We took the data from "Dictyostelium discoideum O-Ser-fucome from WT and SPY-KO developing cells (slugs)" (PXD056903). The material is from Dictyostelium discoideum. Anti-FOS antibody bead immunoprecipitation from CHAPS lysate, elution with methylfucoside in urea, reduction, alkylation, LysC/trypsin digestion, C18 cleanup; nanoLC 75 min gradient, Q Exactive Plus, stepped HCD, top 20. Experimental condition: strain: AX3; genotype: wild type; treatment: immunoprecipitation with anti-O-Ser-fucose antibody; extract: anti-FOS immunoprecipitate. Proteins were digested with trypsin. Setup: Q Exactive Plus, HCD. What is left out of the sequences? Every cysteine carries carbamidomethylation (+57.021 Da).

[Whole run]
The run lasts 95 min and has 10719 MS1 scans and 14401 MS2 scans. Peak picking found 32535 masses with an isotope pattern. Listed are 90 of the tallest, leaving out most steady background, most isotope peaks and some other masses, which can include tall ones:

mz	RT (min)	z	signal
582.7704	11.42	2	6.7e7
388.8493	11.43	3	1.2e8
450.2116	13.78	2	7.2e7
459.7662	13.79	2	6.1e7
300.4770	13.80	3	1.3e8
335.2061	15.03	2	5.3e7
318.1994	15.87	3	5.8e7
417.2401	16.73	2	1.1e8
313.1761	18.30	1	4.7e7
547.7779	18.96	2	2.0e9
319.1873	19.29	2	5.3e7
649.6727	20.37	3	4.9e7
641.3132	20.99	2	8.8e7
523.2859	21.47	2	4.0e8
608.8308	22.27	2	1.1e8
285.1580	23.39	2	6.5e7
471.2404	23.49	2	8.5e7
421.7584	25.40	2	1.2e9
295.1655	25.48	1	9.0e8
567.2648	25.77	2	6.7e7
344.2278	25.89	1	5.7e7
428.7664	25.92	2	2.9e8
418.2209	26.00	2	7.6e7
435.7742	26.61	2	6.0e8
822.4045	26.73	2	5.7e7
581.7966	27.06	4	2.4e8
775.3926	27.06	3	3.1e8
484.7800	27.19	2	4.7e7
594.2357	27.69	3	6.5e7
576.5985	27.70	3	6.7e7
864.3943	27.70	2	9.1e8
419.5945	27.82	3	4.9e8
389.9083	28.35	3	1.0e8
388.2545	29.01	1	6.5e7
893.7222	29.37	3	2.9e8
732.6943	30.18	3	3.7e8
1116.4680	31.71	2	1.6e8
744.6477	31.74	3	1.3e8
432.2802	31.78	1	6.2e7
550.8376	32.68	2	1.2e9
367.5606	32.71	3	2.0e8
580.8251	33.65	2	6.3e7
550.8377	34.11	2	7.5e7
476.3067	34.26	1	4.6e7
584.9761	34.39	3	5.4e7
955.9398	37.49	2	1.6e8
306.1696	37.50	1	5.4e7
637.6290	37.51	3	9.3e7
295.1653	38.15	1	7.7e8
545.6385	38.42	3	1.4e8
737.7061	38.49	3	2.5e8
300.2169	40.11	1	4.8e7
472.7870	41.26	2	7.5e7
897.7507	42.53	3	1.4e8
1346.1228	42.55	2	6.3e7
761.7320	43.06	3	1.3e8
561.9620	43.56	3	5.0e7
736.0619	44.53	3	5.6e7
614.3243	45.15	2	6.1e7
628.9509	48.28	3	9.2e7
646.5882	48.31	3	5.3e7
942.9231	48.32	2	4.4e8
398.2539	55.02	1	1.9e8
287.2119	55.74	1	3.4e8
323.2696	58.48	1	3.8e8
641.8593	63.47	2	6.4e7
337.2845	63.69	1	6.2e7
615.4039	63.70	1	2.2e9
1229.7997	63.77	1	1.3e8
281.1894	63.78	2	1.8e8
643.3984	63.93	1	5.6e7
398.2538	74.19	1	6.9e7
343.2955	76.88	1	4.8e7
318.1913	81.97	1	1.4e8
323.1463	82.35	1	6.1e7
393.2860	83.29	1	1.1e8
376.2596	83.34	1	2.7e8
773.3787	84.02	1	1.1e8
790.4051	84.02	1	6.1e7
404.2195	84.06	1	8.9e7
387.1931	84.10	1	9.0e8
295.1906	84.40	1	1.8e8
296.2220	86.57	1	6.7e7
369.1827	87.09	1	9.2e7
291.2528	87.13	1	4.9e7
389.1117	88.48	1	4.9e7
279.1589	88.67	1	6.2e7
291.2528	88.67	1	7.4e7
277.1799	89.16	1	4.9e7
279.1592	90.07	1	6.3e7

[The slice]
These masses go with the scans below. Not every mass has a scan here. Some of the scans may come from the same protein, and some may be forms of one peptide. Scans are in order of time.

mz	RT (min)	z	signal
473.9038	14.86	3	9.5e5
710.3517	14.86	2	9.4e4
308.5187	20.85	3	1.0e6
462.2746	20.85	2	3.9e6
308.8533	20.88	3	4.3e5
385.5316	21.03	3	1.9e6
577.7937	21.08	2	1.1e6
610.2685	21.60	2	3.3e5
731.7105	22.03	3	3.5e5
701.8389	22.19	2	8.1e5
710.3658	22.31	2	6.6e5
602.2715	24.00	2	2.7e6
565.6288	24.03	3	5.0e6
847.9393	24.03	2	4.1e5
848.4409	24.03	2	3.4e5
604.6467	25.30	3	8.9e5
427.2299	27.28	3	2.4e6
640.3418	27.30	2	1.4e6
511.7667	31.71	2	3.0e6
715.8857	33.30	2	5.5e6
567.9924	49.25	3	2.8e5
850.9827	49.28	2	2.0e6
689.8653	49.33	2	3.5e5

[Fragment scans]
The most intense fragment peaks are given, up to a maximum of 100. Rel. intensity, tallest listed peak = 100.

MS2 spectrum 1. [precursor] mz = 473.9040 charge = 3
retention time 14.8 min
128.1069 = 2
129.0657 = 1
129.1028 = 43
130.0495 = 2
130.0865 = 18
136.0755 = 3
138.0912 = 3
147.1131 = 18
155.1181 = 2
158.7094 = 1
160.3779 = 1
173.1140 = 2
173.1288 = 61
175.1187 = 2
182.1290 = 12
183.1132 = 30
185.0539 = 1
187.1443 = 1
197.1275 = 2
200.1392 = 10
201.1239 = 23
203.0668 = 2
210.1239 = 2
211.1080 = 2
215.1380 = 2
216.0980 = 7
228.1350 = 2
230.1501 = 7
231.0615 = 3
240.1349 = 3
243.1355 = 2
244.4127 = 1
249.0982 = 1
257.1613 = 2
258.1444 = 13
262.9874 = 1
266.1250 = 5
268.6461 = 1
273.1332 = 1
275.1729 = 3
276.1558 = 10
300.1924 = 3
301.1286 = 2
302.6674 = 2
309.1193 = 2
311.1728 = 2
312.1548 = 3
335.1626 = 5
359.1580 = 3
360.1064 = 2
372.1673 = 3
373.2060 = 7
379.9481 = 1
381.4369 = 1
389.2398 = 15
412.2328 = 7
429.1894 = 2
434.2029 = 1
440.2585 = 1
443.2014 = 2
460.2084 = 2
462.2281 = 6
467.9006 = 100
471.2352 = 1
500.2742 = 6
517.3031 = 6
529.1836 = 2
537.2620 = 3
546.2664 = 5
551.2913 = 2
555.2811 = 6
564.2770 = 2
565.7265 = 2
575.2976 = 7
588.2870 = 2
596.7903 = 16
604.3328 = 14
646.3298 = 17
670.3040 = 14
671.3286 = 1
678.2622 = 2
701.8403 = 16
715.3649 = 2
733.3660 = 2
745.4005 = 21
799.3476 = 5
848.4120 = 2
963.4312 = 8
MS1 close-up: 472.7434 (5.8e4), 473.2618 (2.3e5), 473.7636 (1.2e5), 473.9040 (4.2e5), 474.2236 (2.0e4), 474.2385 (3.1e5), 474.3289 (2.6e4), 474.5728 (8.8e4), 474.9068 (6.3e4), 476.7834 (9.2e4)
Hits:
  QVTKDDESQLEK, confident
Source protein: Uncharacterized protein DDB_G0288155 (DDB_G0288155, Q54JC2)
What each peak is:
- 129.1028: y1-H2O
- 130.0865: y1-NH3
- 147.1131: y1
- 173.1288: internal-VT-CO
- 183.1132: internal-VT-H2O
- 200.1392: a2
- 201.1239: internal-VT
- 203.0668: internal-DD-CO
- 210.1239: b2-H2O
- 211.1080: b2-NH3
- 215.1380: internal-LE-CO
- 216.0980: internal-SQ
- 228.1350: b2
- 230.1501: internal-TK
- 231.0615: internal-DD
- 243.1355: internal-LE
- 258.1444: y2-H2O
- 276.1558: y2
- 302.6674: y5^2+
- 311.1728: b3-H2O
- 312.1548: b3-NH3
- 335.1626: b6-H2O^2+
- 359.1580: internal-KDD
- 360.1064: internal-DDE
- 389.2398: y3
- 440.2585: b4-NH3
- 443.2014: b8-H2O^2+
- 460.2084: internal-TKDD
- 467.9006: parent-H2O^3+
- 500.2742: y4-NH3
- 517.3031: y4
- 537.2620: y9-H2O^2+
- 546.2664: y9^2+
- 555.2811: b5-NH3
- 596.7903: y10^2+
- 604.3328: y5
- 646.3298: y11^2+
- 670.3040: b6-NH3
- 715.3649: y6-H2O
- 733.3660: y6
- 799.3476: b7-NH3
- 848.4120: y7
- 963.4312: y8

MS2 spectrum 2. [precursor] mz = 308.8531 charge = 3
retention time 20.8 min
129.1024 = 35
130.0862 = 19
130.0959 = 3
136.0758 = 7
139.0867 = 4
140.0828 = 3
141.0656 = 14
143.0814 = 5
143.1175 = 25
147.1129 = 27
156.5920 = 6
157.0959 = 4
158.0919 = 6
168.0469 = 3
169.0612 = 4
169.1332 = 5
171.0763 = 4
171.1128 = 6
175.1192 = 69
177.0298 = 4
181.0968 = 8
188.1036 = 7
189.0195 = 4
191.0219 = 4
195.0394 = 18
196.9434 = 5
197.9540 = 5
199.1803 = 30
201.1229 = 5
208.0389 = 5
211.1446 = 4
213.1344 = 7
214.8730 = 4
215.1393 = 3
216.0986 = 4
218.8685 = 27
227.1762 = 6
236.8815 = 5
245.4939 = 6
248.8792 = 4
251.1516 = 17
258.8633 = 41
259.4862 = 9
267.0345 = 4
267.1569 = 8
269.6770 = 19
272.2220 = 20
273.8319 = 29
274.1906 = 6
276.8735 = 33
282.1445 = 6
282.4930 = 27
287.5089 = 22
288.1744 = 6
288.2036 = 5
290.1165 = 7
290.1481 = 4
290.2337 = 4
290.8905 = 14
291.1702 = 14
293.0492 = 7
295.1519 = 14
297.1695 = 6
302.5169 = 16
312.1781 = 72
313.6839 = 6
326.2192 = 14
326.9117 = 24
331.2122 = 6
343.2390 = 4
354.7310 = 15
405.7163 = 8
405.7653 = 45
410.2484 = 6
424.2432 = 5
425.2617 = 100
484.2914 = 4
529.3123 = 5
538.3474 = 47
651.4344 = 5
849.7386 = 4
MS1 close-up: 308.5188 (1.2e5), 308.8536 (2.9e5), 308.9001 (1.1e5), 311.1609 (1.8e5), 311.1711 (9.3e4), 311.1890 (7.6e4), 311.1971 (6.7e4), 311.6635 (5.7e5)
Hits:
  NTGLILHR picked at isotope +1, confident
Source protein: Uncharacterized protein DDB_G0288155 (DDB_G0288155, Q54JC2)
What each peak is:
- 156.5920: y2^2+
- 158.0919: y1-NH3
- 175.1192: y1
- 188.1036: a2
- 213.1344: y3^2+
- 216.0986: b2
- 269.6770: y4^2+
- 295.1519: y2-NH3
- 302.5169: parent-H2O^3+
- 312.1781: y2
- 326.2192: y5^2+
- 354.7310: y6^2+
- 425.2617: y3
- 538.3474: y4
- 651.4344: y5

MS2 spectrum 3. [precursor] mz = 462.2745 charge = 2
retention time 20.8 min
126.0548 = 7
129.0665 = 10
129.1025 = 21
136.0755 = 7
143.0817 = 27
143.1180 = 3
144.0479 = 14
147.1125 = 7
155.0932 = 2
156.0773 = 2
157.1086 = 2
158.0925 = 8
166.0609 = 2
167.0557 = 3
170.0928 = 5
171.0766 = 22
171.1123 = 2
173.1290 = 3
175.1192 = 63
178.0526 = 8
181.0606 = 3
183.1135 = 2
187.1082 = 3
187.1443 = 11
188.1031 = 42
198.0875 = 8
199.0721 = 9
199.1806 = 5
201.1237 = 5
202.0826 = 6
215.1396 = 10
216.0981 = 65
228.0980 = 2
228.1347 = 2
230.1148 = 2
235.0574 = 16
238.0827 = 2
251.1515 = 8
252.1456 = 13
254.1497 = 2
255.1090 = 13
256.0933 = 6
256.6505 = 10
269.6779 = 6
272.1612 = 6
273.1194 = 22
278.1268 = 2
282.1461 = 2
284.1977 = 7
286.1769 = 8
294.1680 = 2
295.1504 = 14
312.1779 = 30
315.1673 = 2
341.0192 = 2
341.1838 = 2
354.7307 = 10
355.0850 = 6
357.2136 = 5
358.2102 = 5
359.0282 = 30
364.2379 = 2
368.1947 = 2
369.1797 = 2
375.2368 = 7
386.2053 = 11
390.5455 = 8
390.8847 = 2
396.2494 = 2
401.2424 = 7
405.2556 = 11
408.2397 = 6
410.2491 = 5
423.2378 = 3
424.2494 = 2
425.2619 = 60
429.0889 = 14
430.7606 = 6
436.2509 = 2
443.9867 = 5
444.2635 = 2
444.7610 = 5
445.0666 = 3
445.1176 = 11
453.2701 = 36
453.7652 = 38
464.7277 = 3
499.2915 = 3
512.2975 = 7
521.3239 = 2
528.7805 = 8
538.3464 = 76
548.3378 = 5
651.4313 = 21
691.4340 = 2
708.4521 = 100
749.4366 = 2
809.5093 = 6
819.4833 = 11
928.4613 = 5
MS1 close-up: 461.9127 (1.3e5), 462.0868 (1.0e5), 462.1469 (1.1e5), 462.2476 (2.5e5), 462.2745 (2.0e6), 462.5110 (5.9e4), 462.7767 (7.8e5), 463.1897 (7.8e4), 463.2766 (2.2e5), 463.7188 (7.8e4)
Hits:
  NTGLILHR, confident
Source protein: Uncharacterized protein DDB_G0288155 (DDB_G0288155, Q54JC2)
What each peak is:
- 143.1180: internal-GL-CO
- 157.1086: y1-H2O
- 158.0925: y1-NH3
- 171.1123: internal-GL
- 175.1192: y1
- 188.1031: a2
- 198.0875: b2-H2O
- 199.0721: b2-NH3
- 216.0981: b2
- 251.1515: internal-LH
- 254.1497: internal-TGL-H2O
- 255.1090: b3-H2O
- 256.0933: b3-NH3
- 269.6779: y4^2+
- 272.1612: internal-TGL
- 273.1194: b3
- 284.1977: internal-GLI
- 294.1680: y2-H2O
- 295.1504: y2-NH3
- 312.1779: y2
- 354.7307: y6^2+
- 358.2102: a4
- 364.2379: internal-ILH
- 368.1947: b4-H2O
- 369.1797: b4-NH3
- 386.2053: b4
- 396.2494: y7-H2O^2+
- 405.2556: y7^2+
- 408.2397: y3-NH3
- 425.2619: y3
- 453.2701: parent-H2O^2+
- 453.7652: parent-NH3^2+
- 499.2915: b5
- 521.3239: y4-NH3
- 538.3464: y4
- 651.4313: y5
- 691.4340: y6-NH3
- 708.4521: y6
- 749.4366: b7
- 809.5093: y7

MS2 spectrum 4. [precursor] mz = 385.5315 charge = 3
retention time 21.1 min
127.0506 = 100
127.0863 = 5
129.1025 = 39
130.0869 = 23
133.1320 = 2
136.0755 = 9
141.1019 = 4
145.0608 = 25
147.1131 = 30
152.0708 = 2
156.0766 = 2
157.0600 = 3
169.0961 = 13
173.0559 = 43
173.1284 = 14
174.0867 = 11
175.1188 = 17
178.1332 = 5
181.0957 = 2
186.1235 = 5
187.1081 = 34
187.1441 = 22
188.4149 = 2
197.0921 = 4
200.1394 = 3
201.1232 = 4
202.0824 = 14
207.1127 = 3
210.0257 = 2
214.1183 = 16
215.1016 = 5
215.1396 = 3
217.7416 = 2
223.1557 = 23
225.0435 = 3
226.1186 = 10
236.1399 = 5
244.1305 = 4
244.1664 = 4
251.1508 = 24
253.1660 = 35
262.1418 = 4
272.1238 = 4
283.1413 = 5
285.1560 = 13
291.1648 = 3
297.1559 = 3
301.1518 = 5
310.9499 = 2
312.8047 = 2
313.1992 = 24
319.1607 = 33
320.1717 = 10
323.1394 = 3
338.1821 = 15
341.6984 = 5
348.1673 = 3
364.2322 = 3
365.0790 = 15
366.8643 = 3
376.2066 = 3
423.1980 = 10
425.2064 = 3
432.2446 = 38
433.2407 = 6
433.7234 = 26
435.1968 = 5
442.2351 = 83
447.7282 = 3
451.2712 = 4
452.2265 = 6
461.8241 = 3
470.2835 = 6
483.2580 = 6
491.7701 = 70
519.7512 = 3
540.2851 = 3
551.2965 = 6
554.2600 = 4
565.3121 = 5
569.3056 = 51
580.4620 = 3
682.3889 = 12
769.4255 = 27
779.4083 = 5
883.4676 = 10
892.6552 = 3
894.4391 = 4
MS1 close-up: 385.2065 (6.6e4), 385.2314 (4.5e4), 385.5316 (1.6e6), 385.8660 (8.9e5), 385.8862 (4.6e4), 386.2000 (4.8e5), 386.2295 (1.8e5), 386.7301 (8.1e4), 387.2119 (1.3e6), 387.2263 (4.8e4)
Hits:
  GDVNSIHIGDK, confident
Source protein: Uncharacterized protein DDB_G0288155 (DDB_G0288155, Q54JC2)
What each peak is:
- 129.1025: y1-H2O
- 130.0869: y1-NH3
- 145.0608: a2
- 147.1131: y1
- 173.0559: b2
- 173.1284: internal-SI-CO
- 174.0867: internal-NS-CO
- 186.1235: internal-VN-CO
- 187.1081: internal-DV-CO
- 201.1232: internal-SI
- 202.0824: internal-NS
- 214.1183: internal-VN
- 215.1016: internal-DV
- 223.1557: internal-IH-CO
- 244.1305: a3
- 251.1508: internal-IH
- 262.1418: y2
- 272.1238: b3
- 285.1560: y5^2+
- 301.1518: y3-H2O
- 319.1607: y3
- 320.1717: internal-SIH-H2O
- 338.1821: internal-SIH
- 341.6984: y6^2+
- 364.2322: internal-IHI
- 376.2066: y7-H2O^2+
- 423.1980: internal-HIGD
- 432.2446: y4
- 433.7234: y8-NH3^2+
- 442.2351: y8^2+
- 452.2265: internal-NSIH
- 483.2580: y9-NH3^2+
- 491.7701: y9^2+
- 551.2965: y5-H2O
- 569.3056: y5
- 682.3889: y6
- 769.4255: y7
- 883.4676: y8

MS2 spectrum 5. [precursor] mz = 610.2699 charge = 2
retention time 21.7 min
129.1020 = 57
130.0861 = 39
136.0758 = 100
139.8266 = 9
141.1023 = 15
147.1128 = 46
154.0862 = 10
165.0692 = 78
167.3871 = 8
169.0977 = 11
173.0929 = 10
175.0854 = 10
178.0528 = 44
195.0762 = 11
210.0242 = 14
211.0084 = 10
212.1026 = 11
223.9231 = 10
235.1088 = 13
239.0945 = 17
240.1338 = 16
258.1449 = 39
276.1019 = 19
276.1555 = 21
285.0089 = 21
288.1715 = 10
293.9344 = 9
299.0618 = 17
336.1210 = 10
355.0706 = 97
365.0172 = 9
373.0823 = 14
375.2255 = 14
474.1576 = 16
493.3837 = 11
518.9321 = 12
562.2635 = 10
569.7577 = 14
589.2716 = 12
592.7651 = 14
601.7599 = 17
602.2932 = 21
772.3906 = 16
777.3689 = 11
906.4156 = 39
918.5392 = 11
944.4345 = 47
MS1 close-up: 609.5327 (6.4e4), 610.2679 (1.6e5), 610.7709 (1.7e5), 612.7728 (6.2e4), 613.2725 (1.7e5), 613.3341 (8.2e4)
Hits:
  M[Oxidation]QGDYAYVEK, confident
Source protein: Uncharacterized protein DDB_G0288155 (DDB_G0288155, Q54JC2)
What each peak is:
- 129.1020: y1-H2O
- 130.0861: y1-NH3
- 136.0758: Imm-Y
- 147.1128: y1
- 212.1026: b2-CH4SO
- 258.1449: y2-H2O
- 276.1019: b2
- 276.1555: y2
- 336.1210: internal-GDY
- 375.2255: y3
- 601.7599: parent-NH3^2+
- 772.3906: y6
- 944.4345: y8

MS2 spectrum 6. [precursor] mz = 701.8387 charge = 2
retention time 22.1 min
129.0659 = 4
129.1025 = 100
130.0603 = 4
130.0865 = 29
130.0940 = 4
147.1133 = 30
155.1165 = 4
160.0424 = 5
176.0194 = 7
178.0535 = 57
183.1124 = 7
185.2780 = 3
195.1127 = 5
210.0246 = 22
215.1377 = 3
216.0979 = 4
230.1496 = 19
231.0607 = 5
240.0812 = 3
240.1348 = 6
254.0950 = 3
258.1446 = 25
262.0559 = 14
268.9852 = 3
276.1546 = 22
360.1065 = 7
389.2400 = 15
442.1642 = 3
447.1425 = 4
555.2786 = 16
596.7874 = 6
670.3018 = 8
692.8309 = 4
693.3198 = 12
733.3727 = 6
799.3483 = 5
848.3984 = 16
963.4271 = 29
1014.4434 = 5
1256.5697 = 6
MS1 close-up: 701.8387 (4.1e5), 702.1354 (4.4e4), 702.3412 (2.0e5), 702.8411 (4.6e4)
Relative to scan 1, this peptide measures about 17.03 Da lighter. The peaks in common include that scan's y1, y2, y3, y6, y7, y8 and y10^2+.
Hits:
  [Gln->pyro-Glu]-QVTKDDESQLEK, confident
Source protein: Uncharacterized protein DDB_G0288155 (DDB_G0288155, Q54JC2)
What each peak is:
- 129.1025: y1-H2O
- 130.0865: y1-NH3
- 147.1133: y1
- 183.1124: a2
- 216.0979: internal-SQ
- 230.1496: internal-TK
- 231.0607: internal-DD
- 258.1446: y2-H2O
- 276.1546: y2
- 360.1065: internal-DDE
- 389.2400: y3
- 555.2786: b5
- 596.7874: y10^2+
- 670.3018: b6
- 692.8309: parent-H2O^2+
- 693.3198: parent-NH3^2+
- 733.3727: y6
- 799.3483: b7
- 848.3984: y7
- 963.4271: y8
- 1014.4434: b9
- 1256.5697: b11

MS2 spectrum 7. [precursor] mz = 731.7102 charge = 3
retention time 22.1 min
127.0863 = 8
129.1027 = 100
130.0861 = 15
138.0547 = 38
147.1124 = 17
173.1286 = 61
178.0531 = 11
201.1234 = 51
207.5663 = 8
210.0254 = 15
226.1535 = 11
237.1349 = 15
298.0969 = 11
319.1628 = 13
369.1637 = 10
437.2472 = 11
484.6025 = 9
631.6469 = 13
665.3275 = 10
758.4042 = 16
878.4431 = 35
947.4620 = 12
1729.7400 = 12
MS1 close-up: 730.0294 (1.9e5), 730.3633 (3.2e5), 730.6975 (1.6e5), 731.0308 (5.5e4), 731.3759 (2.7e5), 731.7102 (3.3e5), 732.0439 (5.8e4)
Hits:
  TVVHCSSNGPLGPKPTQIGDK picked at isotope +1, probable
Source protein: Uncharacterized protein DDB_G0288155 (DDB_G0288155, Q54JC2)
What each peak is:
- 129.1027: y1-H2O
- 130.0861: y1-NH3
- 147.1124: y1
- 173.1286: a2
- 201.1234: b2
- 226.1535: internal-PK
- 237.1349: internal-VH
- 298.0969: internal-HC
- 319.1628: y3
- 437.2472: b4
- 631.6469: y18^3+
- 758.4042: y7
- 878.4431: y17^2+

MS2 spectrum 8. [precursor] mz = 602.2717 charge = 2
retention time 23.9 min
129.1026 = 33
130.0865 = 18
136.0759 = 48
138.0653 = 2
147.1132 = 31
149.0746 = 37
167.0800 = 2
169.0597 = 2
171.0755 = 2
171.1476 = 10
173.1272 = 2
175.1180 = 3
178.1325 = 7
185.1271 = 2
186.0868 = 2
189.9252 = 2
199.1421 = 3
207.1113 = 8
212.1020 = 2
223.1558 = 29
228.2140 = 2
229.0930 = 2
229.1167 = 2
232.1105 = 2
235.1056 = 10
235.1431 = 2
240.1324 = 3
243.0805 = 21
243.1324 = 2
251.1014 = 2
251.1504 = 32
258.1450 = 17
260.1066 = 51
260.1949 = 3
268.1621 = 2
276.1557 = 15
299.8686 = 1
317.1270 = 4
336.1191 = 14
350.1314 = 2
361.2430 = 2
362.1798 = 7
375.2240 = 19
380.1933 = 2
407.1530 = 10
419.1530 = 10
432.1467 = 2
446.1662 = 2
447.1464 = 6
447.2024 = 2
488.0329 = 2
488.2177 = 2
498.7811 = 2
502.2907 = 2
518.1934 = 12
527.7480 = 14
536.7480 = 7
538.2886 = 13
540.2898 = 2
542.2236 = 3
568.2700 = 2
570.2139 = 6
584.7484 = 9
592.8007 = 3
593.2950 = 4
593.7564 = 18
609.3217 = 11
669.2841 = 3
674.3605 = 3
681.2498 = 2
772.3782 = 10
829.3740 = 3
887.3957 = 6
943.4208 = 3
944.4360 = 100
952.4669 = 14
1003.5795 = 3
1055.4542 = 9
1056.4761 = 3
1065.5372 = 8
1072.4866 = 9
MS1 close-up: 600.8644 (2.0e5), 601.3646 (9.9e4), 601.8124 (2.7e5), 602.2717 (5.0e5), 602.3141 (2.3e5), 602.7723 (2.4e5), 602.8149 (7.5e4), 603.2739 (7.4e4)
Relative to scan 5, the neutral mass is about 16.00 Da lighter. The peaks in common include that scan's y1, y2, y3, y6 and y8. Shifted by that mass: scan 5's b2 to 260.1066.
Hits:
  MQGDYAYVEK, confident
Source protein: Uncharacterized protein DDB_G0288155 (DDB_G0288155, Q54JC2)
What each peak is:
- 129.1026: y1-H2O
- 130.0865: y1-NH3
- 136.0759: Imm-Y
- 147.1132: y1
- 186.0868: internal-QG
- 207.1113: internal-YA-CO
- 229.1167: internal-VE
- 232.1105: a2
- 235.1056: internal-YA
- 243.0805: b2-NH3
- 258.1450: y2-H2O
- 260.1066: b2
- 276.1557: y2
- 317.1270: b3
- 336.1191: internal-GDY
- 350.1314: internal-DYA
- 375.2240: y3
- 407.1530: internal-GDYA
- 432.1467: b4
- 527.7480: y9-H2O^2+
- 536.7480: y9^2+
- 538.2886: y4
- 593.7564: parent-NH3^2+
- 609.3217: y5
- 772.3782: y6
- 944.4360: y8
- 1055.4542: y9-NH3
- 1072.4866: y9

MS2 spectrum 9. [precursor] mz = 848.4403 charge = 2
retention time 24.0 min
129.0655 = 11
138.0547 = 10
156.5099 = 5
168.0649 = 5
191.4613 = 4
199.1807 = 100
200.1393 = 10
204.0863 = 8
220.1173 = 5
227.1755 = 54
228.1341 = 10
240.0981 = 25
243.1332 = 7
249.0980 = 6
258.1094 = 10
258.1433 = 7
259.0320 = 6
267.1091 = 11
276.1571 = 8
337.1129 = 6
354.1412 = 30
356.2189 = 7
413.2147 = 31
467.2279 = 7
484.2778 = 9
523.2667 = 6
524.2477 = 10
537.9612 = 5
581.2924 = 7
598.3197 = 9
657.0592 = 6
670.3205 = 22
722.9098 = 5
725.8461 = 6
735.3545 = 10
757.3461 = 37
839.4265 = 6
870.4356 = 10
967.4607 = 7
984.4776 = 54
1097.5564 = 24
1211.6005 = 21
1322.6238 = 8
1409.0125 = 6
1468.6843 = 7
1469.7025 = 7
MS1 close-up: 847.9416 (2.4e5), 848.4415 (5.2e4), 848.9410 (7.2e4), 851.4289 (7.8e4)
Hits:
  IIEQNINLSEQHEK picked at isotope +1, confident
Source protein: Uncharacterized protein DDB_G0288155 (DDB_G0288155, Q54JC2)
What each peak is:
- 199.1807: a2
- 200.1393: internal-NI-CO
- 227.1755: b2
- 228.1341: internal-NI
- 240.0981: internal-EQ-H2O
- 243.1332: internal-IE
- 249.0980: internal-HE-H2O
- 258.1094: internal-EQ
- 258.1433: y2-H2O
- 267.1091: internal-HE
- 276.1571: y2
- 356.2189: b3
- 413.2147: y3
- 484.2778: b4
- 523.2667: y4-H2O
- 524.2477: y4-NH3
- 581.2924: b5-NH3
- 598.3197: b5
- 670.3205: y5
- 725.8461: y12-H2O^2+
- 757.3461: y6
- 839.4265: parent-NH3^2+
- 870.4356: y7
- 967.4607: y8-NH3
- 984.4776: y8
- 1097.5564: y9
- 1211.6005: y10
- 1322.6238: y11-NH3
- 1468.6843: y12

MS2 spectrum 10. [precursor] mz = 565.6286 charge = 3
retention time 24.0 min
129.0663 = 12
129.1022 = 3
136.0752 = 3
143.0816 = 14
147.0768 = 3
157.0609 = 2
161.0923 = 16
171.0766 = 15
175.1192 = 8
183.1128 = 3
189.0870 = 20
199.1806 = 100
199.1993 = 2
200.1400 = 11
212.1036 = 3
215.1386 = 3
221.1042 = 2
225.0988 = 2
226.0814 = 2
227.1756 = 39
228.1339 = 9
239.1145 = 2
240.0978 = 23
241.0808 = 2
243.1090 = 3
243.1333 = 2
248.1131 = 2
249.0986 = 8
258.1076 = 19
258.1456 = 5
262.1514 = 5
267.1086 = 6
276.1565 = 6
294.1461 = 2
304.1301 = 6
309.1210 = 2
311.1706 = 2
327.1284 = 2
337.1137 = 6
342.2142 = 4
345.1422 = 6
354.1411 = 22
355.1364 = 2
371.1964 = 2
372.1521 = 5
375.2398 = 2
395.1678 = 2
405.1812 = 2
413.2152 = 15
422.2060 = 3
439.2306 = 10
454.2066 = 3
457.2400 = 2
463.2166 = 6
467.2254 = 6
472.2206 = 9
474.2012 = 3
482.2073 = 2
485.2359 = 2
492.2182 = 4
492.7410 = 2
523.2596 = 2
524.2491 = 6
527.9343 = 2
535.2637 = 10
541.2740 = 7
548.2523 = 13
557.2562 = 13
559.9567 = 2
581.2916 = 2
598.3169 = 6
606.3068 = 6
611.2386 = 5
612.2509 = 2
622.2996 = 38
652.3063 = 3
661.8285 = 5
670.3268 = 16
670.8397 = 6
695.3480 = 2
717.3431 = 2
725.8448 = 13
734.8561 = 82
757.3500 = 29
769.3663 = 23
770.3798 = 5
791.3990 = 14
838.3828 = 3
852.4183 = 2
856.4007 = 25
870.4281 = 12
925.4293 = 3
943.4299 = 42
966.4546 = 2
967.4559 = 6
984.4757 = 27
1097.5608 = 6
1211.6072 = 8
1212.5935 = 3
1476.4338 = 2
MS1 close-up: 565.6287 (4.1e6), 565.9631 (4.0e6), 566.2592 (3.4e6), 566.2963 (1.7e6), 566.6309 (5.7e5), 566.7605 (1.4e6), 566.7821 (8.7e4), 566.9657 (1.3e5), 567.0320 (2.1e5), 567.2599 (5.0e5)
Hits:
  IIEQNINLSEQHEK, confident
Source protein: Uncharacterized protein DDB_G0288155 (DDB_G0288155, Q54JC2)
What each peak is:
- 129.1022: y1-H2O
- 199.1806: a2
- 200.1400: internal-NI-CO
- 215.1386: internal-IE-CO
- 227.1756: b2
- 228.1339: internal-NI
- 239.1145: internal-HE-CO
- 240.0978: internal-EQ-H2O
- 243.1090: internal-QN
- 243.1333: internal-IE
- 249.0986: internal-HE-H2O
- 258.1076: internal-EQ
- 258.1456: y2-H2O
- 267.1086: internal-HE
- 276.1565: y2
- 327.1284: internal-SEQ-H2O
- 345.1422: internal-SEQ
- 354.1411: internal-EQN-H2O
- 371.1964: internal-IEQ
- 372.1521: internal-EQN
- 395.1678: internal-EQH
- 413.2152: y3
- 485.2359: internal-IEQN
- 492.7410: y8^2+
- 523.2596: y4-H2O
- 524.2491: y4-NH3
- 527.9343: y13^3+
- 541.2740: y4
- 559.9567: parent-NH3^3+
- 581.2916: b5-NH3
- 598.3169: b5
- 606.3068: y10^2+
- 652.3063: y5-H2O
- 661.8285: y11-NH3^2+
- 725.8448: y12-H2O^2+
- 734.8561: y12^2+
- 757.3500: y6
- 791.3990: y13^2+
- 852.4183: y7-H2O
- 870.4281: y7
- 967.4559: y8-NH3
- 984.4757: y8
- 1097.5608: y9
- 1211.6072: y10
Likely interfering peptide: STSSFSCLSR [z=2] - y1 175.1192, b2 189.0870, y2 262.1514, y4 535.2637, y5 622.2996, y6 769.3663, y7 856.4007, y8 943.4299

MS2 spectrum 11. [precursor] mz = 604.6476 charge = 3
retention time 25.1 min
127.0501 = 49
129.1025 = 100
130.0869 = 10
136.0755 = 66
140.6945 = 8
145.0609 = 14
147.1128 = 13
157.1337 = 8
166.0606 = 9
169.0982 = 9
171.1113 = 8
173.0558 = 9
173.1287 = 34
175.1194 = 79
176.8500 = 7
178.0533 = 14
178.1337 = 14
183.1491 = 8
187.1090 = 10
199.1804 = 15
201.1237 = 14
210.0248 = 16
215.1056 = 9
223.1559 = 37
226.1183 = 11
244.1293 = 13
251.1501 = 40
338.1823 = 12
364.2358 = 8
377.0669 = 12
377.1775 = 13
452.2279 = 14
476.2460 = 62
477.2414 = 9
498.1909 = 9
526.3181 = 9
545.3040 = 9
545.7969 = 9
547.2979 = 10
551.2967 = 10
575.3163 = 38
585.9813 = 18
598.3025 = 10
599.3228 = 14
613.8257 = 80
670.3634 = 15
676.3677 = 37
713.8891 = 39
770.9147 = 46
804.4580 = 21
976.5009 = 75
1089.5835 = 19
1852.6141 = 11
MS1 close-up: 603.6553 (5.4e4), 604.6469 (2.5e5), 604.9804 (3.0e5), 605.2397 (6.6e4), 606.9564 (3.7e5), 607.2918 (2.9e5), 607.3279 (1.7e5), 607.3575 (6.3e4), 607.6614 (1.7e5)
Compared with scan 4, this peptide measures about 657.35 Da heavier. The peaks in common include that scan's b2. Moved by the same mass, divided by the ion's charge: that scan's y1 to 804.4580 (y7 here), y3 to 976.5009 (y9 here), y4 to 1089.5835 (y10 here), y5^2+ to 613.8257 (y11^2+ here), y6^2+ to 670.3634 (y12^2+ here).
Hits:
  GDVNSIHIGDKTVVSDR, confident
Source protein: Uncharacterized protein DDB_G0288155 (DDB_G0288155, Q54JC2)
What each peak is:
- 145.0609: a2
- 169.0982: internal-VS-H2O
- 171.1113: internal-IG
- 173.0558: b2
- 173.1287: internal-SI-CO
- 175.1194: y1
- 187.1090: internal-VS
- 201.1237: internal-SI
- 223.1559: internal-IH-CO
- 244.1293: a3
- 251.1501: internal-IH
- 338.1823: internal-SIH
- 364.2358: internal-IHI
- 377.1775: y3
- 452.2279: internal-NSIH
- 476.2460: y4
- 545.3040: y10^2+
- 547.2979: y15^3+
- 575.3163: y5
- 613.8257: y11^2+
- 670.3634: y12^2+
- 676.3677: y6
- 713.8891: y13^2+
- 770.9147: y14^2+
- 804.4580: y7
- 976.5009: y9
- 1089.5835: y10

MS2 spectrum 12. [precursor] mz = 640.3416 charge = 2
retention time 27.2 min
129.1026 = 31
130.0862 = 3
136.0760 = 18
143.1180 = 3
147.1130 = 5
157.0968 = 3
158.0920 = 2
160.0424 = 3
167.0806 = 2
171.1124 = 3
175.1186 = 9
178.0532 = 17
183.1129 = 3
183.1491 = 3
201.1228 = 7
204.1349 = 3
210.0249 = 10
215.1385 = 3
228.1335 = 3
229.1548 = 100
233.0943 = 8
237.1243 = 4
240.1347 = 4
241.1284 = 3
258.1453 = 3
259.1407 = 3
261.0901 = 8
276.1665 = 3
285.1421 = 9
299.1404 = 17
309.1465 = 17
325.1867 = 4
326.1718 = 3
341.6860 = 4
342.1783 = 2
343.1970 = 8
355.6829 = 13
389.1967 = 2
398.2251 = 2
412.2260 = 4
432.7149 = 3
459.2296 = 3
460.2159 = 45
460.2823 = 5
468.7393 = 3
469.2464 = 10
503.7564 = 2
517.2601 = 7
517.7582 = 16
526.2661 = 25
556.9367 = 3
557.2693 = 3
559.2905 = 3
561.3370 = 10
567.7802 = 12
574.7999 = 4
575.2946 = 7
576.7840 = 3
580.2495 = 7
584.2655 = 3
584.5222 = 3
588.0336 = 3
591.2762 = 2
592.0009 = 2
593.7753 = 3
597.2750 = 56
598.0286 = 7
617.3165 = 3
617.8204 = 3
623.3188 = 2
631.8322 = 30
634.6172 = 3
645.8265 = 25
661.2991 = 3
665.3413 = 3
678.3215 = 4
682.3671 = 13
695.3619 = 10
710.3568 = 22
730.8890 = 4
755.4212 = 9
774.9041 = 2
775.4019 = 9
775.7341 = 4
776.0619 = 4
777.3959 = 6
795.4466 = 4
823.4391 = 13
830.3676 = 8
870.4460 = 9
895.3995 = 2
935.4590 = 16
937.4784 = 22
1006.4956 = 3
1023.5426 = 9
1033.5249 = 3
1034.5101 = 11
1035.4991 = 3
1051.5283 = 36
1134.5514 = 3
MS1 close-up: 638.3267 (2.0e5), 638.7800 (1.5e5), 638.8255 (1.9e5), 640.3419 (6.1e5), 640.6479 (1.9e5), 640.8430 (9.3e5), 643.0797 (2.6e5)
Hits:
  TRSDHILNNPL, confident
Source protein: Uncharacterized protein DDB_G0288155 (DDB_G0288155, Q54JC2)
What each peak is:
- 228.1335: internal-LN
- 229.1548: y2
- 241.1284: b2-NH3
- 299.1404: b5^2+
- 325.1867: y3-H2O
- 326.1718: y3-NH3
- 342.1783: internal-LNN
- 343.1970: y3
- 355.6829: b6^2+
- 412.2260: b7^2+
- 460.2159: b4
- 469.2464: b8^2+
- 517.2601: b9-H2O^2+
- 517.7582: b9-NH3^2+
- 526.2661: b9^2+
- 574.7999: b10^2+
- 580.2495: b5-NH3
- 597.2750: b5
- 631.8322: parent-NH3^2+
- 682.3671: a6
- 710.3568: b6
- 795.4466: a7
- 823.4391: b7
- 937.4784: b8
- 1033.5249: b9-H2O
- 1034.5101: b9-NH3
- 1051.5283: b9

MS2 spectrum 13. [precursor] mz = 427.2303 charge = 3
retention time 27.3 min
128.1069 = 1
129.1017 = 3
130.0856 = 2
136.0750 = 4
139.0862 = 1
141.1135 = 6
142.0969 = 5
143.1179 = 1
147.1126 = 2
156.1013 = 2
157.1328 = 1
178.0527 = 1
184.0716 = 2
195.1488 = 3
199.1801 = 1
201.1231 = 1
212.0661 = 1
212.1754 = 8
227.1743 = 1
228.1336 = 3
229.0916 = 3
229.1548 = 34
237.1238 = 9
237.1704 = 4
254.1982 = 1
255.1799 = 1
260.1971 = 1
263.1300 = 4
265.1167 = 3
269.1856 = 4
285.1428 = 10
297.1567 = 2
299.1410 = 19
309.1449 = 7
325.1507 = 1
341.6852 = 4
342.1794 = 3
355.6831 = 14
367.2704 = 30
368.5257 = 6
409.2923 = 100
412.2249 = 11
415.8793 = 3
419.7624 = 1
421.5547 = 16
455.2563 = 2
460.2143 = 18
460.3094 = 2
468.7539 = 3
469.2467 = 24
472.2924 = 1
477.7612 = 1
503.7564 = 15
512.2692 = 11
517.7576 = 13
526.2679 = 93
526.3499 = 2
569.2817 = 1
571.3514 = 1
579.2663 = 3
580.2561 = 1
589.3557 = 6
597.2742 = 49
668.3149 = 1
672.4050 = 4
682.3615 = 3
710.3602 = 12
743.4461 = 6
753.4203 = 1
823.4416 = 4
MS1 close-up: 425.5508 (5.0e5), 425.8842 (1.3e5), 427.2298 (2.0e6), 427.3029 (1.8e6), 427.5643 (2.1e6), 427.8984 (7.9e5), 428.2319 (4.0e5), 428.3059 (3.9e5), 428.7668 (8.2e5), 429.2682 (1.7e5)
Same neutral mass as scan 12, at another charge and at about the same time. Recurring here: that scan's b5^2+, b6, b6^2+, b7, b7^2+, b8^2+, b9^2+ and y2.
Hits:
  TRSDHILNNPL, confident
Source protein: Uncharacterized protein DDB_G0288155 (DDB_G0288155, Q54JC2)
What each peak is:
- 199.1801: internal-IL-CO
- 227.1743: internal-IL
- 228.1336: internal-LN
- 229.0916: internal-NN
- 229.1548: y2
- 299.1410: b5^2+
- 342.1794: internal-LNN
- 355.6831: b6^2+
- 412.2249: b7^2+
- 421.5547: parent-NH3^3+
- 460.2143: b4
- 469.2467: b8^2+
- 517.7576: b9-NH3^2+
- 526.2679: b9^2+
- 569.2817: a5
- 579.2663: b5-H2O
- 597.2742: b5
- 682.3615: a6
- 710.3602: b6
- 823.4416: b7

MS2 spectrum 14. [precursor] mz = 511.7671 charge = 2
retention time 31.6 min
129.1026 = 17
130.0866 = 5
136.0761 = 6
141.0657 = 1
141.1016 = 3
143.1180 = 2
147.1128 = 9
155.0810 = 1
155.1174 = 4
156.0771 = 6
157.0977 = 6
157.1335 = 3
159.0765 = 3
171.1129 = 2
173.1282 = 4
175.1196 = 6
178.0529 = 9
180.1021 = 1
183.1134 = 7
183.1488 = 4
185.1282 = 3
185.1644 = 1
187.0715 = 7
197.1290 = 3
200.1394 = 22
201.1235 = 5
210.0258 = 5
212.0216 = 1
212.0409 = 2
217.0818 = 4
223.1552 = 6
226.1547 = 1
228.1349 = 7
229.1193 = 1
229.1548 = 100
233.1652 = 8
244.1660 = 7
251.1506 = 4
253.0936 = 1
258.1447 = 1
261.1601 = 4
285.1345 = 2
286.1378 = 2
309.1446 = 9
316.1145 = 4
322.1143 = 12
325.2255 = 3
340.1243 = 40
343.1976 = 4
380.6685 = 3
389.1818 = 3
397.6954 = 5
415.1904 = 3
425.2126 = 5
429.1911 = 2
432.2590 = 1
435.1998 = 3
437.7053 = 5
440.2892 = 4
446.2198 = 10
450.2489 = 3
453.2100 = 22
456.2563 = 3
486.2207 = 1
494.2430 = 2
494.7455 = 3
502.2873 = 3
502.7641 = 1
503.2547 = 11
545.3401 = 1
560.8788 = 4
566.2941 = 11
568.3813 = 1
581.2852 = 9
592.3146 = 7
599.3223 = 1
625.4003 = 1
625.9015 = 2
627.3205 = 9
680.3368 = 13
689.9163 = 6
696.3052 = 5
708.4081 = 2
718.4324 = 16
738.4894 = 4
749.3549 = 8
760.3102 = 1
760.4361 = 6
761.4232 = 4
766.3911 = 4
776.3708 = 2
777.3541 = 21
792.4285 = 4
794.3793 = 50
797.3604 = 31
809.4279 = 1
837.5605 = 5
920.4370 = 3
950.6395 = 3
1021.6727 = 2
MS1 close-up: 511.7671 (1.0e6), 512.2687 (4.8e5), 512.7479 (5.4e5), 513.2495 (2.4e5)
Compared with scan 12, the neutral mass is about 257.15 Da lighter. The peaks in common include scan 12's y2 and y3. Moved by the same mass: that scan's b5 to 340.1243 (b3 here), b6 to 453.2100 (b4 here), b7 to 566.2941 (b5 here), b8 to 680.3368 (b6 here), b9 to 794.3793 (b7 here).
Hits:
  SDHILNNPL, confident
Source protein: Uncharacterized protein DDB_G0288155 (DDB_G0288155, Q54JC2)
What each peak is:
- 200.1394: internal-LN-CO
- 223.1552: internal-HI-CO
- 228.1349: internal-LN
- 229.1548: y2
- 251.1506: internal-HI
- 253.0936: internal-DH
- 322.1143: b3-H2O
- 340.1243: b3
- 343.1976: y3
- 389.1818: b7-NH3^2+
- 397.6954: b7^2+
- 425.2126: a4
- 435.1998: b4-H2O
- 437.7053: b8-NH3^2+
- 446.2198: b8^2+
- 453.2100: b4
- 502.7641: parent-H2O^2+
- 503.2547: parent-NH3^2+
- 566.2941: b5
- 680.3368: b6
- 776.3708: b7-H2O
- 777.3541: b7-NH3
- 794.3793: b7

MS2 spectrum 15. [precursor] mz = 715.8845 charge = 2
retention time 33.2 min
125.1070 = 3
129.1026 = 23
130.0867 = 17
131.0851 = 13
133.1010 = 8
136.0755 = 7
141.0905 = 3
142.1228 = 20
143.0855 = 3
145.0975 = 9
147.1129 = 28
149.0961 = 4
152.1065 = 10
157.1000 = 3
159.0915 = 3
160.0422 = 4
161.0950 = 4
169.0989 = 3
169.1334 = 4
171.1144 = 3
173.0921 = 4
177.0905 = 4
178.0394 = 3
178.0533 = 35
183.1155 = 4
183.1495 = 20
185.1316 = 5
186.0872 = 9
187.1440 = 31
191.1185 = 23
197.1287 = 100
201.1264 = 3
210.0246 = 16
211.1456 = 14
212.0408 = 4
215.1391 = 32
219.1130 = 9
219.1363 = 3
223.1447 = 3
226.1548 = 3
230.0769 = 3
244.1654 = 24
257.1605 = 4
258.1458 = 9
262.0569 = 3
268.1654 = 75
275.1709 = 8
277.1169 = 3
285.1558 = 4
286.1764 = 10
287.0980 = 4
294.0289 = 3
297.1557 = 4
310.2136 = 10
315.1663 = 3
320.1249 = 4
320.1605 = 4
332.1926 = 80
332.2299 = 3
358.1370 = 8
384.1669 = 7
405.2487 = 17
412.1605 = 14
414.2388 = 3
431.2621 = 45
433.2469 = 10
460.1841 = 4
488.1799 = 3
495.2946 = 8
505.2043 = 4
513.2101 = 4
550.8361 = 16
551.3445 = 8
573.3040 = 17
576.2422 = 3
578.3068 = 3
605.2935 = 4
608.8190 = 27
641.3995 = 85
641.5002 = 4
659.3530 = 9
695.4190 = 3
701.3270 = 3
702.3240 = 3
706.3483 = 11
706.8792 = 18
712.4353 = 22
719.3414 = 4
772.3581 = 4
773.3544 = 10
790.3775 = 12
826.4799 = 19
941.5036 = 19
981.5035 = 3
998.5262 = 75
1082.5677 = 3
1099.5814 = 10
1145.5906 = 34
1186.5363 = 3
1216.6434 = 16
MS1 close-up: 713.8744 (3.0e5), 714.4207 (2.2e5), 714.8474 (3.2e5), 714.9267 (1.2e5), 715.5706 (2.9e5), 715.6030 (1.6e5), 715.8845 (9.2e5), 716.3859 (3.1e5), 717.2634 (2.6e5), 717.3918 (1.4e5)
Hits:
  LTAFGDNAPIVGQK, confident
Source protein: Uncharacterized protein DDB_G0288155 (DDB_G0288155, Q54JC2)
What each peak is:
- 129.1026: y1-H2O
- 130.0867: y1-NH3
- 145.0975: internal-TA-CO
- 147.1129: y1
- 169.0989: internal-AP
- 173.0921: internal-TA
- 183.1495: internal-PI-CO
- 186.0872: internal-NA
- 187.1440: a2
- 191.1185: internal-AF-CO
- 197.1287: b2-H2O
- 211.1456: internal-PI
- 215.1391: b2
- 219.1130: internal-AF
- 230.0769: internal-DN
- 257.1605: y2-H2O
- 258.1458: y2-NH3
- 268.1654: b3-H2O
- 275.1709: y2
- 285.1558: internal-VGQ
- 286.1764: b3
- 287.0980: internal-GDN
- 310.2136: internal-PIV
- 315.1663: y3-NH3
- 320.1249: internal-FGD
- 320.1605: internal-TAF
- 332.1926: y3
- 358.1370: internal-GDNA
- 405.2487: a4
- 414.2388: y4-NH3
- 431.2621: y4
- 433.2469: b4
- 495.2946: internal-PIVGQ
- 573.3040: y11^2+
- 605.2935: b6
- 608.8190: y12^2+
- 641.3995: y6
- 659.3530: y13^2+
- 701.3270: b7-H2O
- 706.8792: parent-H2O^2+
- 712.4353: y7
- 719.3414: b7
- 772.3581: b8-H2O
- 773.3544: b8-NH3
- 790.3775: b8
- 826.4799: y8
- 941.5036: y9
- 981.5035: y10-NH3
- 998.5262: y10
- 1099.5814: b11
- 1145.5906: y11
- 1216.6434: y12

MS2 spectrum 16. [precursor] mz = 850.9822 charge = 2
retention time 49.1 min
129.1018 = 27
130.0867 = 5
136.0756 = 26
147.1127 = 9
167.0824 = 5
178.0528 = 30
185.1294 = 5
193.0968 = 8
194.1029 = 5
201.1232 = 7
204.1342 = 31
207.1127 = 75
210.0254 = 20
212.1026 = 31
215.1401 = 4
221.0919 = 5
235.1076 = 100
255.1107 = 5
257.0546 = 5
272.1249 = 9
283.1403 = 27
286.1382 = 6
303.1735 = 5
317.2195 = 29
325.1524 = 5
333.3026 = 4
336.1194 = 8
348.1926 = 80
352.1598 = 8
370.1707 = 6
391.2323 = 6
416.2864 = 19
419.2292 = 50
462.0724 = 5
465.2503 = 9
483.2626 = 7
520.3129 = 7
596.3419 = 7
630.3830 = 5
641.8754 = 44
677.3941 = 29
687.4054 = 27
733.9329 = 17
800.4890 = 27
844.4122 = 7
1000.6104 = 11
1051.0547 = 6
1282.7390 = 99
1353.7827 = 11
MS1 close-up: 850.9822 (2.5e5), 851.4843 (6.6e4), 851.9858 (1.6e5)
Hits:
  SFIAPNASIIGDVVIGK, confident
Source protein: Uncharacterized protein DDB_G0288155 (DDB_G0288155, Q54JC2)
What each peak is:
- 129.1018: y1-H2O
- 130.0867: y1-NH3
- 147.1127: y1
- 185.1294: internal-IA
- 201.1232: internal-SI
- 204.1342: y2
- 207.1127: a2
- 212.1026: internal-PN
- 235.1076: b2
- 272.1249: internal-GDV
- 283.1403: internal-APN
- 286.1382: internal-IGD
- 317.2195: y3
- 348.1926: b3
- 370.1707: internal-PNAS
- 391.2323: a4
- 416.2864: y4
- 419.2292: b4
- 596.3419: internal-PNASII
- 630.3830: y6
- 641.8754: y13^2+
- 677.3941: y14^2+
- 687.4054: y7
- 733.9329: y15^2+
- 800.4890: y8
- 1000.6104: y10
- 1282.7390: y13
- 1353.7827: y14

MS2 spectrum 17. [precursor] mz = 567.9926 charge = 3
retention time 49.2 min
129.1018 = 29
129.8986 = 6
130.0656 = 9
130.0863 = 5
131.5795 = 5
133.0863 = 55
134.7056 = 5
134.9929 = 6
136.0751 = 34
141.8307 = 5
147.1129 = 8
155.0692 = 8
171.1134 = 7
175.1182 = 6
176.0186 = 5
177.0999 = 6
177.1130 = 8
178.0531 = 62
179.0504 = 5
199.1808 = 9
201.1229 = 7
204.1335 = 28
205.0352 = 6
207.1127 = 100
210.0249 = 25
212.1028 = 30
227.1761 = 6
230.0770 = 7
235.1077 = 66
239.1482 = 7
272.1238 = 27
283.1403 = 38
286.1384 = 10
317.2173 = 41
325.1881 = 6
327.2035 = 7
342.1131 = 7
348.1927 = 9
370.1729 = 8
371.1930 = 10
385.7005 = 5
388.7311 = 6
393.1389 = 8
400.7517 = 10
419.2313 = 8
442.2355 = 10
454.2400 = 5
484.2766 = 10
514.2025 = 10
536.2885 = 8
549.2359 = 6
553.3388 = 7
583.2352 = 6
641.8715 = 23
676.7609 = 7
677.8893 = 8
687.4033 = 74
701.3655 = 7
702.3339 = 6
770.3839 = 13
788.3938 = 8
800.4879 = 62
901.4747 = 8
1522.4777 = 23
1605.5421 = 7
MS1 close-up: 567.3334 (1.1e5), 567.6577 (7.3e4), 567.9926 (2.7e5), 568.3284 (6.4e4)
Hits:
  SFIAPNASIIGDVVIGK picked at isotope +1, confident
Source protein: Uncharacterized protein DDB_G0288155 (DDB_G0288155, Q54JC2)
What each peak is:
- 129.1018: y1-H2O
- 130.0863: y1-NH3
- 147.1129: y1
- 171.1134: internal-IG
- 199.1808: internal-II-CO
- 201.1229: internal-SI
- 204.1335: y2
- 207.1127: a2
- 212.1028: internal-PN
- 227.1761: internal-II
- 235.1077: b2
- 272.1238: internal-GDV
- 283.1403: internal-APN
- 286.1384: internal-IGD
- 317.2173: y3
- 348.1927: b3
- 370.1729: internal-PNAS
- 371.1930: internal-GDVV
- 400.7517: y8^2+
- 419.2313: b4
- 641.8715: y13^2+
- 687.4033: y7
- 701.3655: b7
- 770.3839: b8-H2O
- 788.3938: b8
- 800.4879: y8
- 901.4747: b9

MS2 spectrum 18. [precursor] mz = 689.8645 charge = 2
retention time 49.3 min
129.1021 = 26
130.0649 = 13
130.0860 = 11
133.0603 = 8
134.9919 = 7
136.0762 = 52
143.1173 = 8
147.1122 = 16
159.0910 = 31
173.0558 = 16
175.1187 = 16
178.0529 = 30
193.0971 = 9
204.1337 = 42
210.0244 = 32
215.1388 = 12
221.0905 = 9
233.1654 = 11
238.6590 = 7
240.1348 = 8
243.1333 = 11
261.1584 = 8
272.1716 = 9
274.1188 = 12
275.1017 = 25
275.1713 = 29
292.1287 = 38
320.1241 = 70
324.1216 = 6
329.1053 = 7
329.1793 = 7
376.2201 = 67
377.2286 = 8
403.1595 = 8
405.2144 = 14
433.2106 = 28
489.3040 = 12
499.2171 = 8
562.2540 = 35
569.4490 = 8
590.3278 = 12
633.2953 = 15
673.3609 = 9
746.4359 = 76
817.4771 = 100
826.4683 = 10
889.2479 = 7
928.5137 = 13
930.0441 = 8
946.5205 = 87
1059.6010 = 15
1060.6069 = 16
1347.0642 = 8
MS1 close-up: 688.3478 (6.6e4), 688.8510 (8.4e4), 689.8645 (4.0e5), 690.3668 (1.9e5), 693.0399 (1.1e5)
Hits:
  N[Deamidated]GFLEAGSLLTAGK, confident
Source protein: Uncharacterized protein DDB_G0288155 (DDB_G0288155, Q54JC2)
What each peak is:
- 129.1021: y1-H2O
- 130.0860: y1-NH3
- 147.1122: y1
- 173.0558: b2
- 204.1337: y2
- 215.1388: internal-LT
- 233.1654: internal-FL-CO
- 243.1333: internal-LE
- 261.1584: internal-FL
- 275.1713: y3
- 292.1287: a3
- 320.1241: b3
- 329.1793: internal-AGSL
- 376.2201: y4
- 405.2144: a4
- 433.2106: b4
- 489.3040: y5
- 562.2540: b5
- 633.2953: b6
- 746.4359: y8
- 817.4771: y9
- 928.5137: y10-H2O
- 946.5205: y10
- 1059.6010: y11
- 1060.6069: y11 isotope

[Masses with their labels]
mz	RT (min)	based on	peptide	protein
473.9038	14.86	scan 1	QVTKDDESQLEK	DDB_G0288155
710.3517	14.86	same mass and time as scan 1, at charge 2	QVTKDDESQLEK	DDB_G0288155
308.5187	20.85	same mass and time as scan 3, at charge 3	NTGLILHR	DDB_G0288155
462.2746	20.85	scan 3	NTGLILHR	DDB_G0288155
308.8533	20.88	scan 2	NTGLILHR picked at isotope +1	DDB_G0288155
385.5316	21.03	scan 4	GDVNSIHIGDK	DDB_G0288155
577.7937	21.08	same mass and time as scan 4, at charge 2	GDVNSIHIGDK	DDB_G0288155
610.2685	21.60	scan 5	M[Oxidation]QGDYAYVEK	DDB_G0288155
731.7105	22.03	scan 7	TVVHCSSNGPLGPKPTQIGDK picked at isotope +1	DDB_G0288155
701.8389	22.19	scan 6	[Gln->pyro-Glu]-QVTKDDESQLEK	DDB_G0288155
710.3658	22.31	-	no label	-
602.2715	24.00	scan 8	MQGDYAYVEK	DDB_G0288155
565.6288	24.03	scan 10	IIEQNINLSEQHEK	DDB_G0288155
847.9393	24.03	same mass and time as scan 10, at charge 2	IIEQNINLSEQHEK	DDB_G0288155
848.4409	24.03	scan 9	IIEQNINLSEQHEK picked at isotope +1	DDB_G0288155
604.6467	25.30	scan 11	GDVNSIHIGDKTVVSDR	DDB_G0288155
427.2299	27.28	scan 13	TRSDHILNNPL	DDB_G0288155
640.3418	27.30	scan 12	TRSDHILNNPL	DDB_G0288155
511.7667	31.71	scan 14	SDHILNNPL	DDB_G0288155
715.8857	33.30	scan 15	LTAFGDNAPIVGQK	DDB_G0288155
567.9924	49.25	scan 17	SFIAPNASIIGDVVIGK picked at isotope +1	DDB_G0288155
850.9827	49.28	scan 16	SFIAPNASIIGDVVIGK	DDB_G0288155
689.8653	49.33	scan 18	N[Deamidated]GFLEAGSLLTAGK	DDB_G0288155

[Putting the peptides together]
- Scans 1, 2, 3, 4, 5, 6, 7, 8, 9, 10, 11, 12, 13, 14, 15, 16, 17 and 18: 12 peptides of Uncharacterized protein DDB_G0288155 (DDB_G0288155, Q54JC2). These scans cover residues 16-23, 28-37, 44-74, 86-123, 158-171, 189-214 and 236-246 of its 246 residues.